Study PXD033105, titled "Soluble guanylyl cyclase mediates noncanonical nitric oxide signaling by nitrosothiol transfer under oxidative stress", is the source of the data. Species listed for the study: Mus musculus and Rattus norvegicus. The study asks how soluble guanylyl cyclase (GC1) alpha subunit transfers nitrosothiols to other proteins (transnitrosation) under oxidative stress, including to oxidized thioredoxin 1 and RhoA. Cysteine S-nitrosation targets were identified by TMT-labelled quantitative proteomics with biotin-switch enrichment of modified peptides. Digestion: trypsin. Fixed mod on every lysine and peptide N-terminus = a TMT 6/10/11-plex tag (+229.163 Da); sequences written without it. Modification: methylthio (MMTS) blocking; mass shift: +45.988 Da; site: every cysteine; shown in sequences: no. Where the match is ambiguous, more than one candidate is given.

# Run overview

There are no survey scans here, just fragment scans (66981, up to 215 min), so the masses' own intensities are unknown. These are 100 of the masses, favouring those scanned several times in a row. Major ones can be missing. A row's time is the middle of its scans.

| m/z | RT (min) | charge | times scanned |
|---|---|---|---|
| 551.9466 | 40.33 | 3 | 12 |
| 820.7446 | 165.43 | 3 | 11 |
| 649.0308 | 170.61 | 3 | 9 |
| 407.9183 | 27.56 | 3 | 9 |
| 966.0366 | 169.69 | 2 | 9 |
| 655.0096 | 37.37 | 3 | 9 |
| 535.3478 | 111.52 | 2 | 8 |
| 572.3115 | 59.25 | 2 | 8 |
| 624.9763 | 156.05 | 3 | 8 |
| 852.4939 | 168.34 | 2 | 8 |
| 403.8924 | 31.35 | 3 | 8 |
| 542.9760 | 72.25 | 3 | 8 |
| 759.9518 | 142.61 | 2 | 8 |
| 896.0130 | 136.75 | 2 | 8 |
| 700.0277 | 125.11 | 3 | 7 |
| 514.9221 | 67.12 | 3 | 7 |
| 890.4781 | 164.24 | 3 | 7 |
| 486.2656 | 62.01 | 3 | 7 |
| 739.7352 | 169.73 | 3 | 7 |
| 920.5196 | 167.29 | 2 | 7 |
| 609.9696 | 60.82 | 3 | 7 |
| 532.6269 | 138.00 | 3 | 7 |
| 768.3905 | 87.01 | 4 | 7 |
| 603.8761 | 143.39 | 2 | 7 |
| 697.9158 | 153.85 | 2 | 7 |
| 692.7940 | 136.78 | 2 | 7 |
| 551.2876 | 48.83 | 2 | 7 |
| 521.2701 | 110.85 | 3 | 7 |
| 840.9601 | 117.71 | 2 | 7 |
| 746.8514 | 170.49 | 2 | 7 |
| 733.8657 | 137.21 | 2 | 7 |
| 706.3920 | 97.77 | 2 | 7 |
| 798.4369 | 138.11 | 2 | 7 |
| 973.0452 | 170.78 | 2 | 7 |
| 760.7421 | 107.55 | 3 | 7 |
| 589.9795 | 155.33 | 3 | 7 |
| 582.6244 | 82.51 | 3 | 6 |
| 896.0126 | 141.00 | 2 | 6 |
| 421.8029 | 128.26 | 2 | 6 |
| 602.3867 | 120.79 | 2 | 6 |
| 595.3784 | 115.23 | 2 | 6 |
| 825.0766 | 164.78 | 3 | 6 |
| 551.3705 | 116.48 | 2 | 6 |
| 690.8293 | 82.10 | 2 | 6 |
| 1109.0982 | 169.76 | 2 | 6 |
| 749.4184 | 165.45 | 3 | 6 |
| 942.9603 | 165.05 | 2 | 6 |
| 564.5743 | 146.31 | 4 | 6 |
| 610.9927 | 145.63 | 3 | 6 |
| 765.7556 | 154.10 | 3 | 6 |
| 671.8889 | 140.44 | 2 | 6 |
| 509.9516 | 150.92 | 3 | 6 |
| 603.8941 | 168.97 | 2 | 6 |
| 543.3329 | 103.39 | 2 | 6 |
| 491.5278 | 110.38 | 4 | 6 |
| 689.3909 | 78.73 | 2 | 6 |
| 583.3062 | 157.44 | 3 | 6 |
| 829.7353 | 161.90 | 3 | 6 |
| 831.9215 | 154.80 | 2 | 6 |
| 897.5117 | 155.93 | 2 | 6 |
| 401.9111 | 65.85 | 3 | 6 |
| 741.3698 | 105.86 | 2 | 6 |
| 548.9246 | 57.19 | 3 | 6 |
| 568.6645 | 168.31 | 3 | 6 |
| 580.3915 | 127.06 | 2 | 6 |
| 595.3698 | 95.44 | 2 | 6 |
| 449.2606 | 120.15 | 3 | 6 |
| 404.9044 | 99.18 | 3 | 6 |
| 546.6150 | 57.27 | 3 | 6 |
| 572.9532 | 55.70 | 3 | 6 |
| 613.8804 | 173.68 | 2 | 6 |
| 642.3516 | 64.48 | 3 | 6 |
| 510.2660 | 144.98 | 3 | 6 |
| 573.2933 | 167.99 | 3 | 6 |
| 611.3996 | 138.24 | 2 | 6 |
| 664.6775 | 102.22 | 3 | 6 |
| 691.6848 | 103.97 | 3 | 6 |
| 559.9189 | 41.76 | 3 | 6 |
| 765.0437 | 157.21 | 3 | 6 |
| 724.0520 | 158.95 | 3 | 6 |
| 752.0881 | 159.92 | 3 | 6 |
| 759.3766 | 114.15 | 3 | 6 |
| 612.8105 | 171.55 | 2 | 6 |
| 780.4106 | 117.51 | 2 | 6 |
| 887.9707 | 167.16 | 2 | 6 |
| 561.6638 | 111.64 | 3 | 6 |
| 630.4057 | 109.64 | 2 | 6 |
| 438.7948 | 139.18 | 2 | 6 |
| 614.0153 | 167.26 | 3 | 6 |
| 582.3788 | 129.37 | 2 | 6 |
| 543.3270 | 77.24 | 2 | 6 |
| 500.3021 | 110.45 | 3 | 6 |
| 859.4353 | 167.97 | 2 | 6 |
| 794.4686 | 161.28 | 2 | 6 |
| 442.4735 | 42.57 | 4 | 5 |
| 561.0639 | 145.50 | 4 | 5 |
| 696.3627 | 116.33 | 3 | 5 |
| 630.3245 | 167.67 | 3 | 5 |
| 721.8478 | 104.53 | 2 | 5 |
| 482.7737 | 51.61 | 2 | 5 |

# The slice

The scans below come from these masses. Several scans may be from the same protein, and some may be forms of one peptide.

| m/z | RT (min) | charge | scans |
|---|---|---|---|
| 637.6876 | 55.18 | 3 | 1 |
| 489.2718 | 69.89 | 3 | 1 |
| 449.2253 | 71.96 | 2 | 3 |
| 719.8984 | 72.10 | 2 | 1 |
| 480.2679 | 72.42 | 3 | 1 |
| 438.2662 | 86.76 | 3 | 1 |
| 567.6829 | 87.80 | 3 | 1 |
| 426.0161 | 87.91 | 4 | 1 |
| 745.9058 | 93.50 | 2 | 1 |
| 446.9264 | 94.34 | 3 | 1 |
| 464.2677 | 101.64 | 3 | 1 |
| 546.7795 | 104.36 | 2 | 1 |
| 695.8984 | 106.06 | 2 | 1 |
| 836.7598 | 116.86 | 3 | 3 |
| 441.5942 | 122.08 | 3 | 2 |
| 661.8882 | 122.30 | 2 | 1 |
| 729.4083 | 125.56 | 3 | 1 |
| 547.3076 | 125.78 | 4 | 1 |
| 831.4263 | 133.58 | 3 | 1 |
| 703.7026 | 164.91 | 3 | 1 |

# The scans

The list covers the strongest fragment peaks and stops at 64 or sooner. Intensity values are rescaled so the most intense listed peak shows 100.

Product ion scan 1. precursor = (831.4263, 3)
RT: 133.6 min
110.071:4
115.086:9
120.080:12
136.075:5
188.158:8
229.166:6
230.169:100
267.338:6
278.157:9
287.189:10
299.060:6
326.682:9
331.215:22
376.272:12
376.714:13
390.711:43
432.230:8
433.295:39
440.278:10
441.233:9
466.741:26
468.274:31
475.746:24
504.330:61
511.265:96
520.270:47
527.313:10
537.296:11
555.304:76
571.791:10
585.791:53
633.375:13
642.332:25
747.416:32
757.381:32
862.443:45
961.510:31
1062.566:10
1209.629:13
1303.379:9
Matched peaks: whole tag = 230.169, b8-18(2+) = 511.265, b3 = 555.304, y3 = 504.330, b9(2+) = 585.791, b8(2+) = 520.270, y6 = 862.443, b5(2+) = 390.711, y2 = 433.295, y5 = 747.416, b12-18(2+) = 757.381, y7 = 961.510, b2 = 468.274, b10(2+) = 642.332, b7-18(2+) = 475.746, b1 = 331.215, y4 = 633.375, y9 = 1209.629, immonium F = 120.080, y1 = 376.272, b3-18 = 537.296, y8 = 1062.566, a2 = 440.278, a3 = 527.313, b3(2+) = 278.157, b4(2+) = 326.682, b6(2+) = 441.233, b6-18(2+) = 432.230, immonium H = 110.071
Ranked matches:
#1 THSPQTSAMLFTVDNEAGK [very strong]
From: Alanine--tRNA ligase, cytoplasmic (Aars1, P50475, Rattus norvegicus)

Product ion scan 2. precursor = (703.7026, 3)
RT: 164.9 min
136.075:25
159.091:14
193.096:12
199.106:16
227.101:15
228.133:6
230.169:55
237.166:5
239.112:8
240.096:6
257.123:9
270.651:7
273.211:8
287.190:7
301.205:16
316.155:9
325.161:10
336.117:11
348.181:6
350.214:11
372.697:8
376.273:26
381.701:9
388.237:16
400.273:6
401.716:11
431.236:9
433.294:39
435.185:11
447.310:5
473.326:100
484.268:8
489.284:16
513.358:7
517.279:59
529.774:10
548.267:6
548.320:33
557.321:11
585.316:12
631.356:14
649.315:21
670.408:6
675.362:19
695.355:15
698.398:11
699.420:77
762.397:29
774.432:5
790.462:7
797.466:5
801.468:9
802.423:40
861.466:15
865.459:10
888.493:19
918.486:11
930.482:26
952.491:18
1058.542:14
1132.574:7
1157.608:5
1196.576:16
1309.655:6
Matched peaks: b3 = 517.279, whole tag = 230.169, b5 = 802.423, y2 = 433.294, y3 = 548.320, y1 = 376.273, b6 = 930.482, y7-64 = 888.493, y7 = 952.491, a3 = 489.284, b2 = 388.237, b1 = 301.205, y4 = 695.355, y4-64 = 631.356, immonium W = 159.091, b7 = 1058.542, y6 = 865.459, a1 = 273.211, y4(2+) = 348.181, a5 = 774.432, b8 = 1157.608
Ranked matches:
#1 ASEWVQQVSGLM[+15.9949]DGK [very strong]
From: Alanine--tRNA ligase, cytoplasmic (Aars1, P50475, Rattus norvegicus)
Apparently also in the isolation window: GM[+15.9949]NTLVGYDLVPEPK (3+, m/z 703.05): y2 = 473.326, b3 = 548.267, b4 = 649.315, y4 = 699.420, b5 = 762.397, b6 = 861.466, b7 = 918.486, b9 = 1196.576, b10 = 1309.655

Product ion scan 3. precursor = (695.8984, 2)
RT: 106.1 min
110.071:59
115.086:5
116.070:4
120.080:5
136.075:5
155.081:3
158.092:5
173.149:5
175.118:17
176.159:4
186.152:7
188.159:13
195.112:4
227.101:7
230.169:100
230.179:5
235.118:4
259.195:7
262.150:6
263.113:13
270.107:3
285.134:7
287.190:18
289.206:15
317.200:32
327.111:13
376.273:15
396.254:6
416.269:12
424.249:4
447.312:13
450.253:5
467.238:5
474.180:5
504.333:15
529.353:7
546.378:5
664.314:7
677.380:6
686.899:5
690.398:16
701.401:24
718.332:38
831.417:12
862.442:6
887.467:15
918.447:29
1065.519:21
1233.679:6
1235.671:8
Matched peaks: whole tag = 230.169, b1 = 317.200, b5 = 701.401, y4 = 690.398, a1 = 289.206, y2 = 504.333, y1 = 376.273, b7 = 887.467, b2 = 416.269, b3 = 529.353, y6 = 862.442, precursor-18(2+) = 686.899
Ranked matches:
#1 SVLGDADQK [very strong]
From: Alanine--tRNA ligase, cytoplasmic (Aars1, P50475, Rattus norvegicus)

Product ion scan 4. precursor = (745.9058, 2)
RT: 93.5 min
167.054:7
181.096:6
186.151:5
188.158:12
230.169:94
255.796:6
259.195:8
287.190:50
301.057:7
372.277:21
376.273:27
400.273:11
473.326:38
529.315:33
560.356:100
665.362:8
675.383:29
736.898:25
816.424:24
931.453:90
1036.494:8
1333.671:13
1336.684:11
Matched peaks: y3 = 560.356, whole tag = 230.169, b7 = 931.453, b1 = 287.190, y2 = 473.326, b3 = 529.315, y4 = 675.383, y1 = 376.273, precursor-18(2+) = 736.898, b6 = 816.424, a2 = 372.277, b2 = 400.273, a1 = 259.195
Ranked matches:
#1 GLEATDDSPK [very strong]
From: Alanine--tRNA ligase, cytoplasmic (Aars1, P50475, Rattus norvegicus)

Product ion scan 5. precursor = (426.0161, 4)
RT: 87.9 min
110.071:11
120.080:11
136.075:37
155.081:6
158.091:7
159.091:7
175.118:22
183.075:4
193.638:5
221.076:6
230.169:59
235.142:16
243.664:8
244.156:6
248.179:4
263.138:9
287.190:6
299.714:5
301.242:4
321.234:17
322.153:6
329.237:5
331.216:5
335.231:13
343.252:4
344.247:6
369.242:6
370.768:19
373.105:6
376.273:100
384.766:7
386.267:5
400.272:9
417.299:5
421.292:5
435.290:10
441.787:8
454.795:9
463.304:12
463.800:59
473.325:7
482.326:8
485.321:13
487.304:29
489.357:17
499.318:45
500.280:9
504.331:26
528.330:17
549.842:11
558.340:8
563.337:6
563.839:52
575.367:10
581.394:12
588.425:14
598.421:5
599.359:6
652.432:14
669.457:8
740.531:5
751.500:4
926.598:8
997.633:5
Matched peaks: y1 = 376.273, whole tag = 230.169, b7(2+) = 463.800, b9(2+) = 563.839, b8(2+) = 499.318, y2-17 = 487.304, y2 = 504.331, b4-17 = 652.432, b4(2+) = 335.231, b3-17 = 581.394, y3 = 575.367, b6(2+) = 435.290, b7-18(2+) = 454.795, y3-17 = 558.340, b2-17 = 482.326, b4 = 669.457, b7 = 926.598, b5(2+) = 384.766, b10(2+) = 599.359, y2-17(2+) = 244.156, b3 = 598.421, b1(2+) = 193.638, b8 = 997.633, b1 = 386.267, b3(2+) = 299.714, b5-17 = 751.500
Ranked matches:
#1 RIVAVTGAEAQK [very strong]
From: Alanine--tRNA ligase, cytoplasmic (Aars1, P50475, Rattus norvegicus)

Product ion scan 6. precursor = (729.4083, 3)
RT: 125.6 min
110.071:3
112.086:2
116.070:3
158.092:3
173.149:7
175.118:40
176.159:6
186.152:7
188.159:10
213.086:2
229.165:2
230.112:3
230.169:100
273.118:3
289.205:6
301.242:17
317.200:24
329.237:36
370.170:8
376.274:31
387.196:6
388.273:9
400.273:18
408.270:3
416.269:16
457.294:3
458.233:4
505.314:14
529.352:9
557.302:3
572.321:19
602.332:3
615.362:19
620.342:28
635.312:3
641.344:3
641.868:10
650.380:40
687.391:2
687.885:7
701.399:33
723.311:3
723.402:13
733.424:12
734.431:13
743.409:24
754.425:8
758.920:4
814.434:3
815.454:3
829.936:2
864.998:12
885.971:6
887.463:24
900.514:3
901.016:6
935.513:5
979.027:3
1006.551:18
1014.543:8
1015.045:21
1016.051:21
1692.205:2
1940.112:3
Compared with scan 3, the neutral mass is about 795.42 Da heavier. The peaks in common include scan 3's b1, b2, b3, b5 and b7.
Matched peaks: whole tag = 230.169, y10(2+) = 650.380, y1 = 175.118, b5 = 701.399, b7 = 887.463, y12(2+) = 743.409, b1 = 317.200, b16(2+) = 1006.551, b2 = 416.269, precursor-18(3+) = 723.402, b13(2+) = 864.998, y10-17(2+) = 641.868, a2 = 388.273, b3 = 529.352, b6-18 = 754.425, y3-17 = 370.170, b14(2+) iso1 = 901.016, a1 = 289.205, y3 = 387.196, y15(2+) = 885.971, y16(2+) = 935.513, y4 = 458.233, b11(2+) = 758.920, b12(2+) = 815.454, b14(2+) = 900.514, y8 = 814.434, y5 = 557.302, y1-17 = 158.092, y2-17 = 273.118, PD internal = 213.086, immonium R-17 = 112.086
Ranked matches:
#1 SVLGDADQKGSLVAPDR [very strong]
From: Alanine--tRNA ligase, cytoplasmic (Aars1, P50475, Rattus norvegicus)

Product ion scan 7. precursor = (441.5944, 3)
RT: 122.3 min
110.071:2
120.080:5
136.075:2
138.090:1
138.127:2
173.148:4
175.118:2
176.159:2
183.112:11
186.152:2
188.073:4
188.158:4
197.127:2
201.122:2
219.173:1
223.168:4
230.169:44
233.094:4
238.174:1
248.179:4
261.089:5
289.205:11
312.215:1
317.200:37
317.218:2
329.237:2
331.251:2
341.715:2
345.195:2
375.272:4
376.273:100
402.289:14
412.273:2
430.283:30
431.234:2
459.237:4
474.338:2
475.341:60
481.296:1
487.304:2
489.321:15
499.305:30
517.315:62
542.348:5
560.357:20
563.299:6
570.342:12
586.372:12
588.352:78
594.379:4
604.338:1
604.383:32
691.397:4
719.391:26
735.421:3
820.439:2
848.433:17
Matched peaks: y1 = 376.273, b4 = 588.352, b3 = 517.315, y2 = 475.341, whole tag = 230.169, b1 = 317.200, y3 = 604.383, b3-18 = 499.305, b2 = 430.283, b5 = 719.391, a4 = 560.357, b6 = 848.433, a3 = 489.321, a2 = 402.289, y3-18 = 586.372, b4-18 = 570.342, LS-18 internal = 183.112, a1 = 289.205, ME internal = 261.089, ME-28 internal = 233.094, a5 = 691.397, y4 = 735.421, LS internal = 201.122, b2-18 = 412.273, a6 = 820.439, y2(2+) = 238.174
Ranked matches:
#1 SLSAMEVK [very strong]
From: Alanine--tRNA ligase, cytoplasmic (Aars1, P50475, Rattus norvegicus)

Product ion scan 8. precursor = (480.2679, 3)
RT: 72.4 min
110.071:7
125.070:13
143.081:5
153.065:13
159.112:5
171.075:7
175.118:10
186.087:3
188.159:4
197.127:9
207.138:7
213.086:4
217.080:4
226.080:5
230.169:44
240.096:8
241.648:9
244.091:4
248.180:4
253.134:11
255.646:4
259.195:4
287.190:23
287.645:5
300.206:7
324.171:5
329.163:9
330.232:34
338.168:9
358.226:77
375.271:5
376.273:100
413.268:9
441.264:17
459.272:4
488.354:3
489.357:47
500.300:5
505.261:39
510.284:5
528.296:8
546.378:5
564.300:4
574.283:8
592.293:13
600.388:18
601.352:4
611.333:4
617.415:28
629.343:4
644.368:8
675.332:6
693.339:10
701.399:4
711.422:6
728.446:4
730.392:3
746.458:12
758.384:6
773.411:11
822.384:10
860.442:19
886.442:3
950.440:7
Matched peaks: y1 = 376.273, b2 = 358.226, y2 = 489.357, whole tag = 230.169, b3 = 505.261, a2 = 330.232, y3 = 617.415, b1 = 287.190, y3-17 = 600.388, b3-64 = 441.264, b4 = 592.293, y4 = 746.458, b6 = 822.384, b5 = 693.339, b4-18 = 574.283, b4-64 = 528.296, b7 = 950.440, b5-18 = 675.332, b6-64 = 758.384, a1 = 259.195, y4-18 = 728.446, a4 = 564.300, b5-64 = 629.343, b7-64 = 886.442
Ranked matches:
#1 GAM[+15.9949]STEQIK [very strong]
From: Alanine--tRNA ligase, cytoplasmic (Aars1, P50475, Rattus norvegicus)

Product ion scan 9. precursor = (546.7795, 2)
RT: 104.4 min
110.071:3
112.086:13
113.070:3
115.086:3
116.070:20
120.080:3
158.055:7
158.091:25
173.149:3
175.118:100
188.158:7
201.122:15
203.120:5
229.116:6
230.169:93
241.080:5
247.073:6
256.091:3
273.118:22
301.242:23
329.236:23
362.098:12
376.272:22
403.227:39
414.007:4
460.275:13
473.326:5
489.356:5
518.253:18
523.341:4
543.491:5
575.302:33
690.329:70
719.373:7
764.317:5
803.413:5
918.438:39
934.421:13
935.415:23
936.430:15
Matched peaks: y1 = 175.118, whole tag = 230.169, b4 = 690.329, y3 = 403.227, b6 = 918.438, b3 = 575.302, y1-17 = 158.091, a1 = 301.242, b1 = 329.236, y2-17 = 273.118, y4 = 518.253, DL-28 internal = 201.122, immonium R-17 = 112.086, b2 = 460.275, MDD internal = 362.098, MD internal = 247.073, DL internal = 229.116, y6 = 764.317, b5 = 803.413
Ranked matches:
#1 VMDDLDR [very strong]
From: Alanine--tRNA ligase, cytoplasmic (Aars1, P50475, Rattus norvegicus)

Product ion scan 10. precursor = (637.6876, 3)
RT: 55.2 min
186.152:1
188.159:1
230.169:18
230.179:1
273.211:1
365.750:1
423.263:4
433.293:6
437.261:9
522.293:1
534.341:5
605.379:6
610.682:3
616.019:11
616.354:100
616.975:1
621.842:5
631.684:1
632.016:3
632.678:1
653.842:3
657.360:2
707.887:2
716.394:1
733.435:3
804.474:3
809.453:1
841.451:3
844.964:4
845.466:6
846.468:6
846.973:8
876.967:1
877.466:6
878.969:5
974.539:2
Matched peaks: precursor-64(3+) = 616.354, whole tag = 230.169, b5(2+) = 437.261, y4 = 605.379, y2 = 433.293, y3 = 534.341, y5 = 733.435, y6 = 804.474, precursor-17(3+) = 632.016, b9(2+) = 653.842, y8-64 = 974.539, precursor-18(3+) = 631.684
Ranked matches:
#1 GGGKDM[+15.9949]SAQATGK [very strong]
From: Alanine--tRNA ligase, cytoplasmic (Aars1, P50475, Rattus norvegicus)

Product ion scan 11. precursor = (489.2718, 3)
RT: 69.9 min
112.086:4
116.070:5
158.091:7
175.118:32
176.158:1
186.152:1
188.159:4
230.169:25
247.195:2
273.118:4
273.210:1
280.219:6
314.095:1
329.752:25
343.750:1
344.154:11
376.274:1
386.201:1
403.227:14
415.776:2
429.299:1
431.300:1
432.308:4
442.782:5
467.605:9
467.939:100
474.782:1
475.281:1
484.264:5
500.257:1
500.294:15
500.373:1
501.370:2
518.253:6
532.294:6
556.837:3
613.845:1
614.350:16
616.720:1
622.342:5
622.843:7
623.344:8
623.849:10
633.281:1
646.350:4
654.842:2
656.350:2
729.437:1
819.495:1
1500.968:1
Compared with scan 9, this peptide measures about 373.25 Da heavier. Shared peaks include scan 9's y1, y3 and y4.
Matched peaks: precursor-64(3+) = 467.939, y1 = 175.118, whole tag = 230.169, y3 = 403.227, y1-17 = 158.091, b5(2+) = 532.294, y4 = 518.253, y2-17 = 273.118, b7(2+) = 646.350, immonium R-17 = 112.086, b2(2+) = 343.750, y3-17 = 386.201, b4(2+) iso1 = 475.281, y5 = 633.281, b4(2+) = 474.782
Ranked matches:
#1 KVM[+15.9949]DDLDR [very strong]
From: Alanine--tRNA ligase, cytoplasmic (Aars1, P50475, Rattus norvegicus)

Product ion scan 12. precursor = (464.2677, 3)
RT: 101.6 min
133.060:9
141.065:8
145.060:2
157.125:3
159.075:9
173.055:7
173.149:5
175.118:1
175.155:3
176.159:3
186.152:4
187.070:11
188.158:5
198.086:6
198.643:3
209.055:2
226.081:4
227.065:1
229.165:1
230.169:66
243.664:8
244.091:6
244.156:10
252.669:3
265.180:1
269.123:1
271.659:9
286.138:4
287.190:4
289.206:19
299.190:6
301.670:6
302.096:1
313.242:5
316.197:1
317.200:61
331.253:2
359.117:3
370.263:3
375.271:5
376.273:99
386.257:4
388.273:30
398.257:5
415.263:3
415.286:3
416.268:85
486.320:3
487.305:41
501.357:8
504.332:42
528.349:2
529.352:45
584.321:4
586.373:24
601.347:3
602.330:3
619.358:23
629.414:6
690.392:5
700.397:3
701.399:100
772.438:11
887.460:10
Same neutral mass as scan 3, at another charge, but 4 min earlier. Shared peaks include that scan's b1, b2, b3, b5, b7, y1, y2 and y4.
Matched peaks: b5 = 701.399, y1 = 376.273, b2 = 416.268, whole tag = 230.169, b1 = 317.200, b3 = 529.352, y2 = 504.332, y2-17 = 487.305, a2 = 388.273, b4 = 586.373, y3 = 619.358, a1 = 289.206, b6 = 772.438, DA internal = 187.070, y2-17(2+) = 244.156, b7 = 887.460, DA-28 internal = 159.075, a3 = 501.357, GD internal = 173.055, DQ internal = 244.091, y3-17(2+) = 301.670, y4 = 690.392, b2-18 = 398.257, LGD internal = 286.138, y3-18 = 601.347, y2-18 = 486.320, GDAD internal = 359.117, y2(2+) = 252.669, y3-17 = 602.330, GD-28 internal = 145.060, DAD internal = 302.096
Ranked matches:
#1 SVLGDADQK [very strong]
From: Alanine--tRNA ligase, cytoplasmic (Aars1, P50475, Rattus norvegicus)

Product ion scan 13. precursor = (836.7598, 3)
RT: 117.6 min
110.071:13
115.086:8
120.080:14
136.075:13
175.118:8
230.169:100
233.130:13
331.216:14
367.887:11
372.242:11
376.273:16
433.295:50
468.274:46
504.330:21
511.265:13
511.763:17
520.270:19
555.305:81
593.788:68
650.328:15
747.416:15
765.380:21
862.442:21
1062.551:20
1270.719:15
Relative to scan 1, the neutral mass is about 16.00 Da heavier. The peaks in common include that scan's b3, b8(2+), y1, y2, y3, y5, y6 and y8. Moved by the same mass, divided by the ion's charge: that scan's b9(2+) to 593.788, b10(2+) to 650.328.
Matched peaks: whole tag = 230.169, b3 = 555.305, b9(2+) = 593.788, y2 = 433.295, b2 = 468.274, y3 = 504.330, y6 = 862.442, b12-18(2+) = 765.380, y8 = 1062.551, b8(2+) = 520.270, b8-18(2+) iso1 = 511.763, y1 = 376.273, b10(2+) = 650.328, y5 = 747.416, b1 = 331.216, immonium F = 120.080, b8-18(2+) = 511.265, immonium H = 110.071
Ranked matches:
#1 THSPQTSAM[+15.9949]LFTVDNEAGK [very strong]
From: Alanine--tRNA ligase, cytoplasmic (Aars1, P50475, Rattus norvegicus)

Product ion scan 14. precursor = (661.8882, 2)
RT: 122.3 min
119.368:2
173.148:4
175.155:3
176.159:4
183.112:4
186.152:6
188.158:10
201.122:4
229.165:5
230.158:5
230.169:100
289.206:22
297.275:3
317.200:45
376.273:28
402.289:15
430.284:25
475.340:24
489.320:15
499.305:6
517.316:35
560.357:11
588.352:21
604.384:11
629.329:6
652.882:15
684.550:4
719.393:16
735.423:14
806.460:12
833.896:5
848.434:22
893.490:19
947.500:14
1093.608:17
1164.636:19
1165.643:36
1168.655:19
The same neutral mass as scan 7, at another charge and at about the same time. The peaks in common include that scan's b3, b4, b5, b6, y1, y2, y3 and y4.
Matched peaks: whole tag = 230.169, b1 = 317.200, b3 = 517.316, y1 = 376.273, b2 = 430.284, y2 = 475.340, b6 = 848.434, a1 = 289.206, b4 = 588.352, y6 = 893.490, b5 = 719.393, a2 = 402.289, precursor-18(2+) = 652.882, a3 = 489.320, y4 = 735.423, b7 = 947.500, y5 = 806.460, a4 = 560.357, y3 = 604.384, b3-18 = 499.305, LS-18 internal = 183.112, LS internal = 201.122
Ranked matches:
#1 SLSAMEVK [very strong]
From: Alanine--tRNA ligase, cytoplasmic (Aars1, P50475, Rattus norvegicus)

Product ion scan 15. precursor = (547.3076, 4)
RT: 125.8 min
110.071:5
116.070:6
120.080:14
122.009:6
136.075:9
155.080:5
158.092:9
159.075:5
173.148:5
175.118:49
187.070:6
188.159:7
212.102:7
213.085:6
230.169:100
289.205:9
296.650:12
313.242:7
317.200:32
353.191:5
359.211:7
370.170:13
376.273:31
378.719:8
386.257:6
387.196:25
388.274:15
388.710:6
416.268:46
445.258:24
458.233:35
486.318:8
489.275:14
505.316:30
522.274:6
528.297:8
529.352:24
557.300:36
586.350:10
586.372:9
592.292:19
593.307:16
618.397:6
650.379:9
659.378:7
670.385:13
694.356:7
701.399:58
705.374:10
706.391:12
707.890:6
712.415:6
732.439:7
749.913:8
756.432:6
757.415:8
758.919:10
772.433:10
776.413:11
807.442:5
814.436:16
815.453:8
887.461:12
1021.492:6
Same neutral mass as scan 6, in a different charge state and at about the same time. Shared peaks include that scan's b11(2+), b12(2+), y1, y3, y4, y5, y8 and y10(2+).
Matched peaks: whole tag = 230.169, b5 = 701.399, y1 = 175.118, b2 = 416.268, y5 = 557.300, y4 = 458.233, b1 = 317.200, y3 = 387.196, b3 = 529.352, y8 = 814.436, a2 = 388.274, y6 = 670.385, y3-17 = 370.170, b10-18(2+) = 706.391, b7 = 887.461, b11(2+) = 758.919, y9(2+) = 586.350, b6 = 772.433, b4 = 586.372, y10(2+) = 650.379, a1 = 289.205, y1-17 = 158.092, QK internal = 486.318, b12(2+) = 815.453, b11-18(2+) = 749.913, y7 = 757.415, DA internal = 187.070, y11(2+) = 707.890, PD internal = 213.085, DA-28 internal = 159.075
Ranked matches:
#1 SVLGDADQKGSLVAPDR [very strong]
From: Alanine--tRNA ligase, cytoplasmic (Aars1, P50475, Rattus norvegicus)
Apparently also in the isolation window: SQM[+15.9949]LAMNIEK (3+, m/z 546.97): y1 = 376.273, b2 = 445.258, y2 = 505.316, b3 = 592.292, y3 = 618.397, b4 = 705.374, y4 = 732.439, b5 = 776.413, b7 = 1021.492

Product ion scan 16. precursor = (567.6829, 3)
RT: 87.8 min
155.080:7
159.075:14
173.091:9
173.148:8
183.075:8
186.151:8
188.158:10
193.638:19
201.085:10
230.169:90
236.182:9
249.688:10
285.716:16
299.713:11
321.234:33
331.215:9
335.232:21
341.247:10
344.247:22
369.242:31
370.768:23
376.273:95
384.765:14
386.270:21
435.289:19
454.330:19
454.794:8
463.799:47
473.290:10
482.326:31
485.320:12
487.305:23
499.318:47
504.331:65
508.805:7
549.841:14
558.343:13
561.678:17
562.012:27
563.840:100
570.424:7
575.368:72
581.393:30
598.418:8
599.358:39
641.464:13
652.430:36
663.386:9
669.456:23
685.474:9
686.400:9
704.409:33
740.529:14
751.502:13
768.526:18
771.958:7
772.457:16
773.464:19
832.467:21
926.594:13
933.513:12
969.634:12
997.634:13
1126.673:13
The same neutral mass as scan 5, in a different charge state and at about the same time. Recurring here: that scan's b7(2+), b8, b8(2+), b9(2+), b10(2+), y1, y2 and y3.
Matched peaks: b9(2+) = 563.840, y1 = 376.273, whole tag = 230.169, y3 = 575.368, y2 = 504.331, b7(2+) = 463.799, b8(2+) = 499.318, b10(2+) = 599.358, b4-17 = 652.430, y4 = 704.409, b2-17 = 482.326, b3-17 = 581.393, precursor-17(3+) = 562.012, y2-17 = 487.305, b4 = 669.456, b4(2+) = 335.232, y6 = 832.467, b1 = 386.270, b1(2+) = 193.638, b6(2+) = 435.289, b5 = 768.526, precursor-18(3+) = 561.678, b5(2+) = 384.765, TG internal = 159.075, a5 = 740.529, y3-17 = 558.343, b9 = 1126.673, b8 = 997.634, b7 = 926.594, b5-17 = 751.502, a4 = 641.464, a8 = 969.634, y7 = 933.513, b3(2+) = 299.713, AE internal = 201.085, y4-18 = 686.400, AE-28 internal = 173.091, b11(2+) = 663.386, AE-18 internal = 183.075, b3 = 598.418, b7-18(2+) = 454.794, a3 = 570.424
Ranked matches:
#1 RIVAVTGAEAQK [very strong]
From: Alanine--tRNA ligase, cytoplasmic (Aars1, P50475, Rattus norvegicus)

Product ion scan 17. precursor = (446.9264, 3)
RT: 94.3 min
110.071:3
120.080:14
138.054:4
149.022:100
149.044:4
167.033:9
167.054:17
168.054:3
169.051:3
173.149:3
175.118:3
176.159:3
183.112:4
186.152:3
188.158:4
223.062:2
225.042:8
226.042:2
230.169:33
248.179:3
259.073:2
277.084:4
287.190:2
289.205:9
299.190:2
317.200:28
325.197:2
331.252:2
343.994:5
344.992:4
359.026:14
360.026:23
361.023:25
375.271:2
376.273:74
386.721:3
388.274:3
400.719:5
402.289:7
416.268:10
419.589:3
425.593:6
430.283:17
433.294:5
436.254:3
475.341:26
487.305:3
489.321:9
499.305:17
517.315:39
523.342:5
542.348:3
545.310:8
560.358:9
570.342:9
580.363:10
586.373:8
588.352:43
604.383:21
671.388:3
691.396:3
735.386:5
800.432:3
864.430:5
Against scan 14, this peptide measures about 16.00 Da heavier. The peaks in common include scan 14's b1, b2, b3, b4, y1, y2 and y3. Shifted by that mass: scan 14's b5 to 735.386, b6 to 864.430.
Matched peaks: y1 = 376.273, b4 = 588.352, b3 = 517.315, whole tag = 230.169, b1 = 317.200, y2 = 475.341, y3 = 604.383, b2 = 430.283, b3-18 = 499.305, b4-18 = 570.342, a1 = 289.205, a3 = 489.321, a4 = 560.358, y3-18 = 586.373, a2 = 402.289, precursor-64(3+) = 425.593, b6 = 864.430, b5 = 735.386, M[+15.9949]E internal = 277.084, b6-64 = 800.432, b5-64 = 671.388, M[+15.9949]E-18 internal = 259.073
Ranked matches:
#1 SLSAM[+15.9949]EVK [very strong]
From: Alanine--tRNA ligase, cytoplasmic (Aars1, P50475, Rattus norvegicus)

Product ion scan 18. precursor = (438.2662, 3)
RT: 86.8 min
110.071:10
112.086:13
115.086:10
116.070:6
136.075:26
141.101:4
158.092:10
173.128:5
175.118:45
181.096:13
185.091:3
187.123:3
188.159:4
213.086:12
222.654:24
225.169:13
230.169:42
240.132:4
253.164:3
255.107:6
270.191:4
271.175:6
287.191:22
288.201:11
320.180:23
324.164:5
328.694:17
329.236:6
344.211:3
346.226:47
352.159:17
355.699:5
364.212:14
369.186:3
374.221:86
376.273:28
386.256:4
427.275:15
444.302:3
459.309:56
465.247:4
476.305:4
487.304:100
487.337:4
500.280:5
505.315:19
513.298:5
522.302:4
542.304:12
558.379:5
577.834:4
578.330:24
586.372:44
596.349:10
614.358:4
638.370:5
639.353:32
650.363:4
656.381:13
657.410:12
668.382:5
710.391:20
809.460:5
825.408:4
Matched peaks: b3 = 487.304, b2 = 374.221, a3 = 459.309, a2 = 346.226, y1 = 175.118, b4 = 586.372, whole tag = 230.169, y5-17 = 639.353, y3(2+) = 222.654, y5-17(2+) = 320.180, b1 = 287.191, y6-17 = 710.391, y5(2+) = 328.694, y3-17 = 427.275, y6(2+) = 364.212, y5 = 656.381, immonium R-17 = 112.086, y4-17 = 542.304, PD internal = 213.086, b5 = 657.410, y2 = 288.201, y1-17 = 158.092, y2-17 = 271.175, y5-18 = 638.370, a4 = 558.379, b8(2+) = 513.298, y7-17 = 809.460, y6-17(2+) = 355.699, y2-18 = 270.191, PDR internal = 369.186, PD-28 internal = 185.091, y3 = 444.302
Ranked matches:
#1 GSLVAPDRLR [very strong]
From: Alanine--tRNA ligase, cytoplasmic (Aars1, P50475, Rattus norvegicus)

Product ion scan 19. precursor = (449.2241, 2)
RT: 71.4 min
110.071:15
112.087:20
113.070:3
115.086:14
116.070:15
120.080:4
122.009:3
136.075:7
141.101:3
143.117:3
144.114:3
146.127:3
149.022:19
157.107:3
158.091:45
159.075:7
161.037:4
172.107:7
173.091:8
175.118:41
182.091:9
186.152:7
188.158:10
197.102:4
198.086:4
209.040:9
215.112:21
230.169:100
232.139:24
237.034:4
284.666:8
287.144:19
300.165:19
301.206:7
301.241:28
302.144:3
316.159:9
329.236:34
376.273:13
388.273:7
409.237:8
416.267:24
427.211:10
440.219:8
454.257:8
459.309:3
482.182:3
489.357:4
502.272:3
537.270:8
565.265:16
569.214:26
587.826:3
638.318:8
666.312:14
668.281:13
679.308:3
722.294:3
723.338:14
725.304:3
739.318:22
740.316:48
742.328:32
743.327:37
Matched peaks: none made
Ranked matches: no confident match

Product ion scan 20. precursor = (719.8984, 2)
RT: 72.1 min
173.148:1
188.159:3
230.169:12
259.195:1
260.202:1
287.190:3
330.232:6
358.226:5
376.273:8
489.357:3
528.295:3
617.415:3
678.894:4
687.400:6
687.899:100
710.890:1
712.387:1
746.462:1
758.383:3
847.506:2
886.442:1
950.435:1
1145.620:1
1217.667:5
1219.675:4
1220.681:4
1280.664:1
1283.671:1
Same neutral mass as scan 8, at another charge and at about the same time. Shared peaks include that scan's b1, b2, b7, y1, y2, y3 and y4.
Matched peaks: precursor-64(2+) = 687.899, whole tag = 230.169, y1 = 376.273, a2 = 330.232, b2 = 358.226, b1 = 287.190, b6-64 = 758.383, y3 = 617.415, b4-64 = 528.295, y2 = 489.357, y5 = 847.506, b7-64 = 886.442, precursor-18(2+) = 710.890, a1 = 259.195, y4 = 746.462, b7 = 950.435
Ranked matches:
#1 GAM[+15.9949]STEQIK [very strong]
From: Alanine--tRNA ligase, cytoplasmic (Aars1, P50475, Rattus norvegicus)

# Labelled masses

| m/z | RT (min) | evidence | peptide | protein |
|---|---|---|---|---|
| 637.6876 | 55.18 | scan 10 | GGGKDM[+15.9949]SAQATGK | Aars1 |
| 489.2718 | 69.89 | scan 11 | KVM[+15.9949]DDLDR | Aars1 |
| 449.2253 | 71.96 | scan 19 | unknown | - |
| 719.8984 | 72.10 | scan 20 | GAM[+15.9949]STEQIK | Aars1 |
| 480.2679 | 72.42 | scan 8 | GAM[+15.9949]STEQIK | Aars1 |
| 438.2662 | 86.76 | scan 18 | GSLVAPDRLR | Aars1 |
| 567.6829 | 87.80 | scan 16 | RIVAVTGAEAQK | Aars1 |
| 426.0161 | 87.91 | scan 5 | RIVAVTGAEAQK | Aars1 |
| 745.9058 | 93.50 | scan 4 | GLEATDDSPK | Aars1 |
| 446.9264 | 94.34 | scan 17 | SLSAM[+15.9949]EVK | Aars1 |
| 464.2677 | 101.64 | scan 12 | SVLGDADQK | Aars1 |
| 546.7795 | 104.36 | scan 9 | VMDDLDR | Aars1 |
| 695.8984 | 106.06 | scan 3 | SVLGDADQK | Aars1 |
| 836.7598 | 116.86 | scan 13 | THSPQTSAM[+15.9949]LFTVDNEAGK | Aars1 |
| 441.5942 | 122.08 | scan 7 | SLSAMEVK | Aars1 |
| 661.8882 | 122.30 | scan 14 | SLSAMEVK | Aars1 |
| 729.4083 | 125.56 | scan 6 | SVLGDADQKGSLVAPDR | Aars1 |
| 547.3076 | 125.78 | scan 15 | SVLGDADQKGSLVAPDR | Aars1 |
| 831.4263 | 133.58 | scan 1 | THSPQTSAMLFTVDNEAGK | Aars1 |
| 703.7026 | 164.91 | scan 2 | ASEWVQQVSGLM[+15.9949]DGK | Aars1 |

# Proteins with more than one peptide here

- Scans 1, 2, 3, 4, 5, 6, 7, 8, 9, 10, 11, 12, 13, 14, 15, 16, 17, 18 and 20: 12 peptides of Alanine--tRNA ligase, cytoplasmic (Aars1, P50475, Rattus norvegicus). These scans cover residues 477-486, 617-635, 642-650, 751-762, 773-780, 824-831, 880-898 and 916-943 of its 968 residues.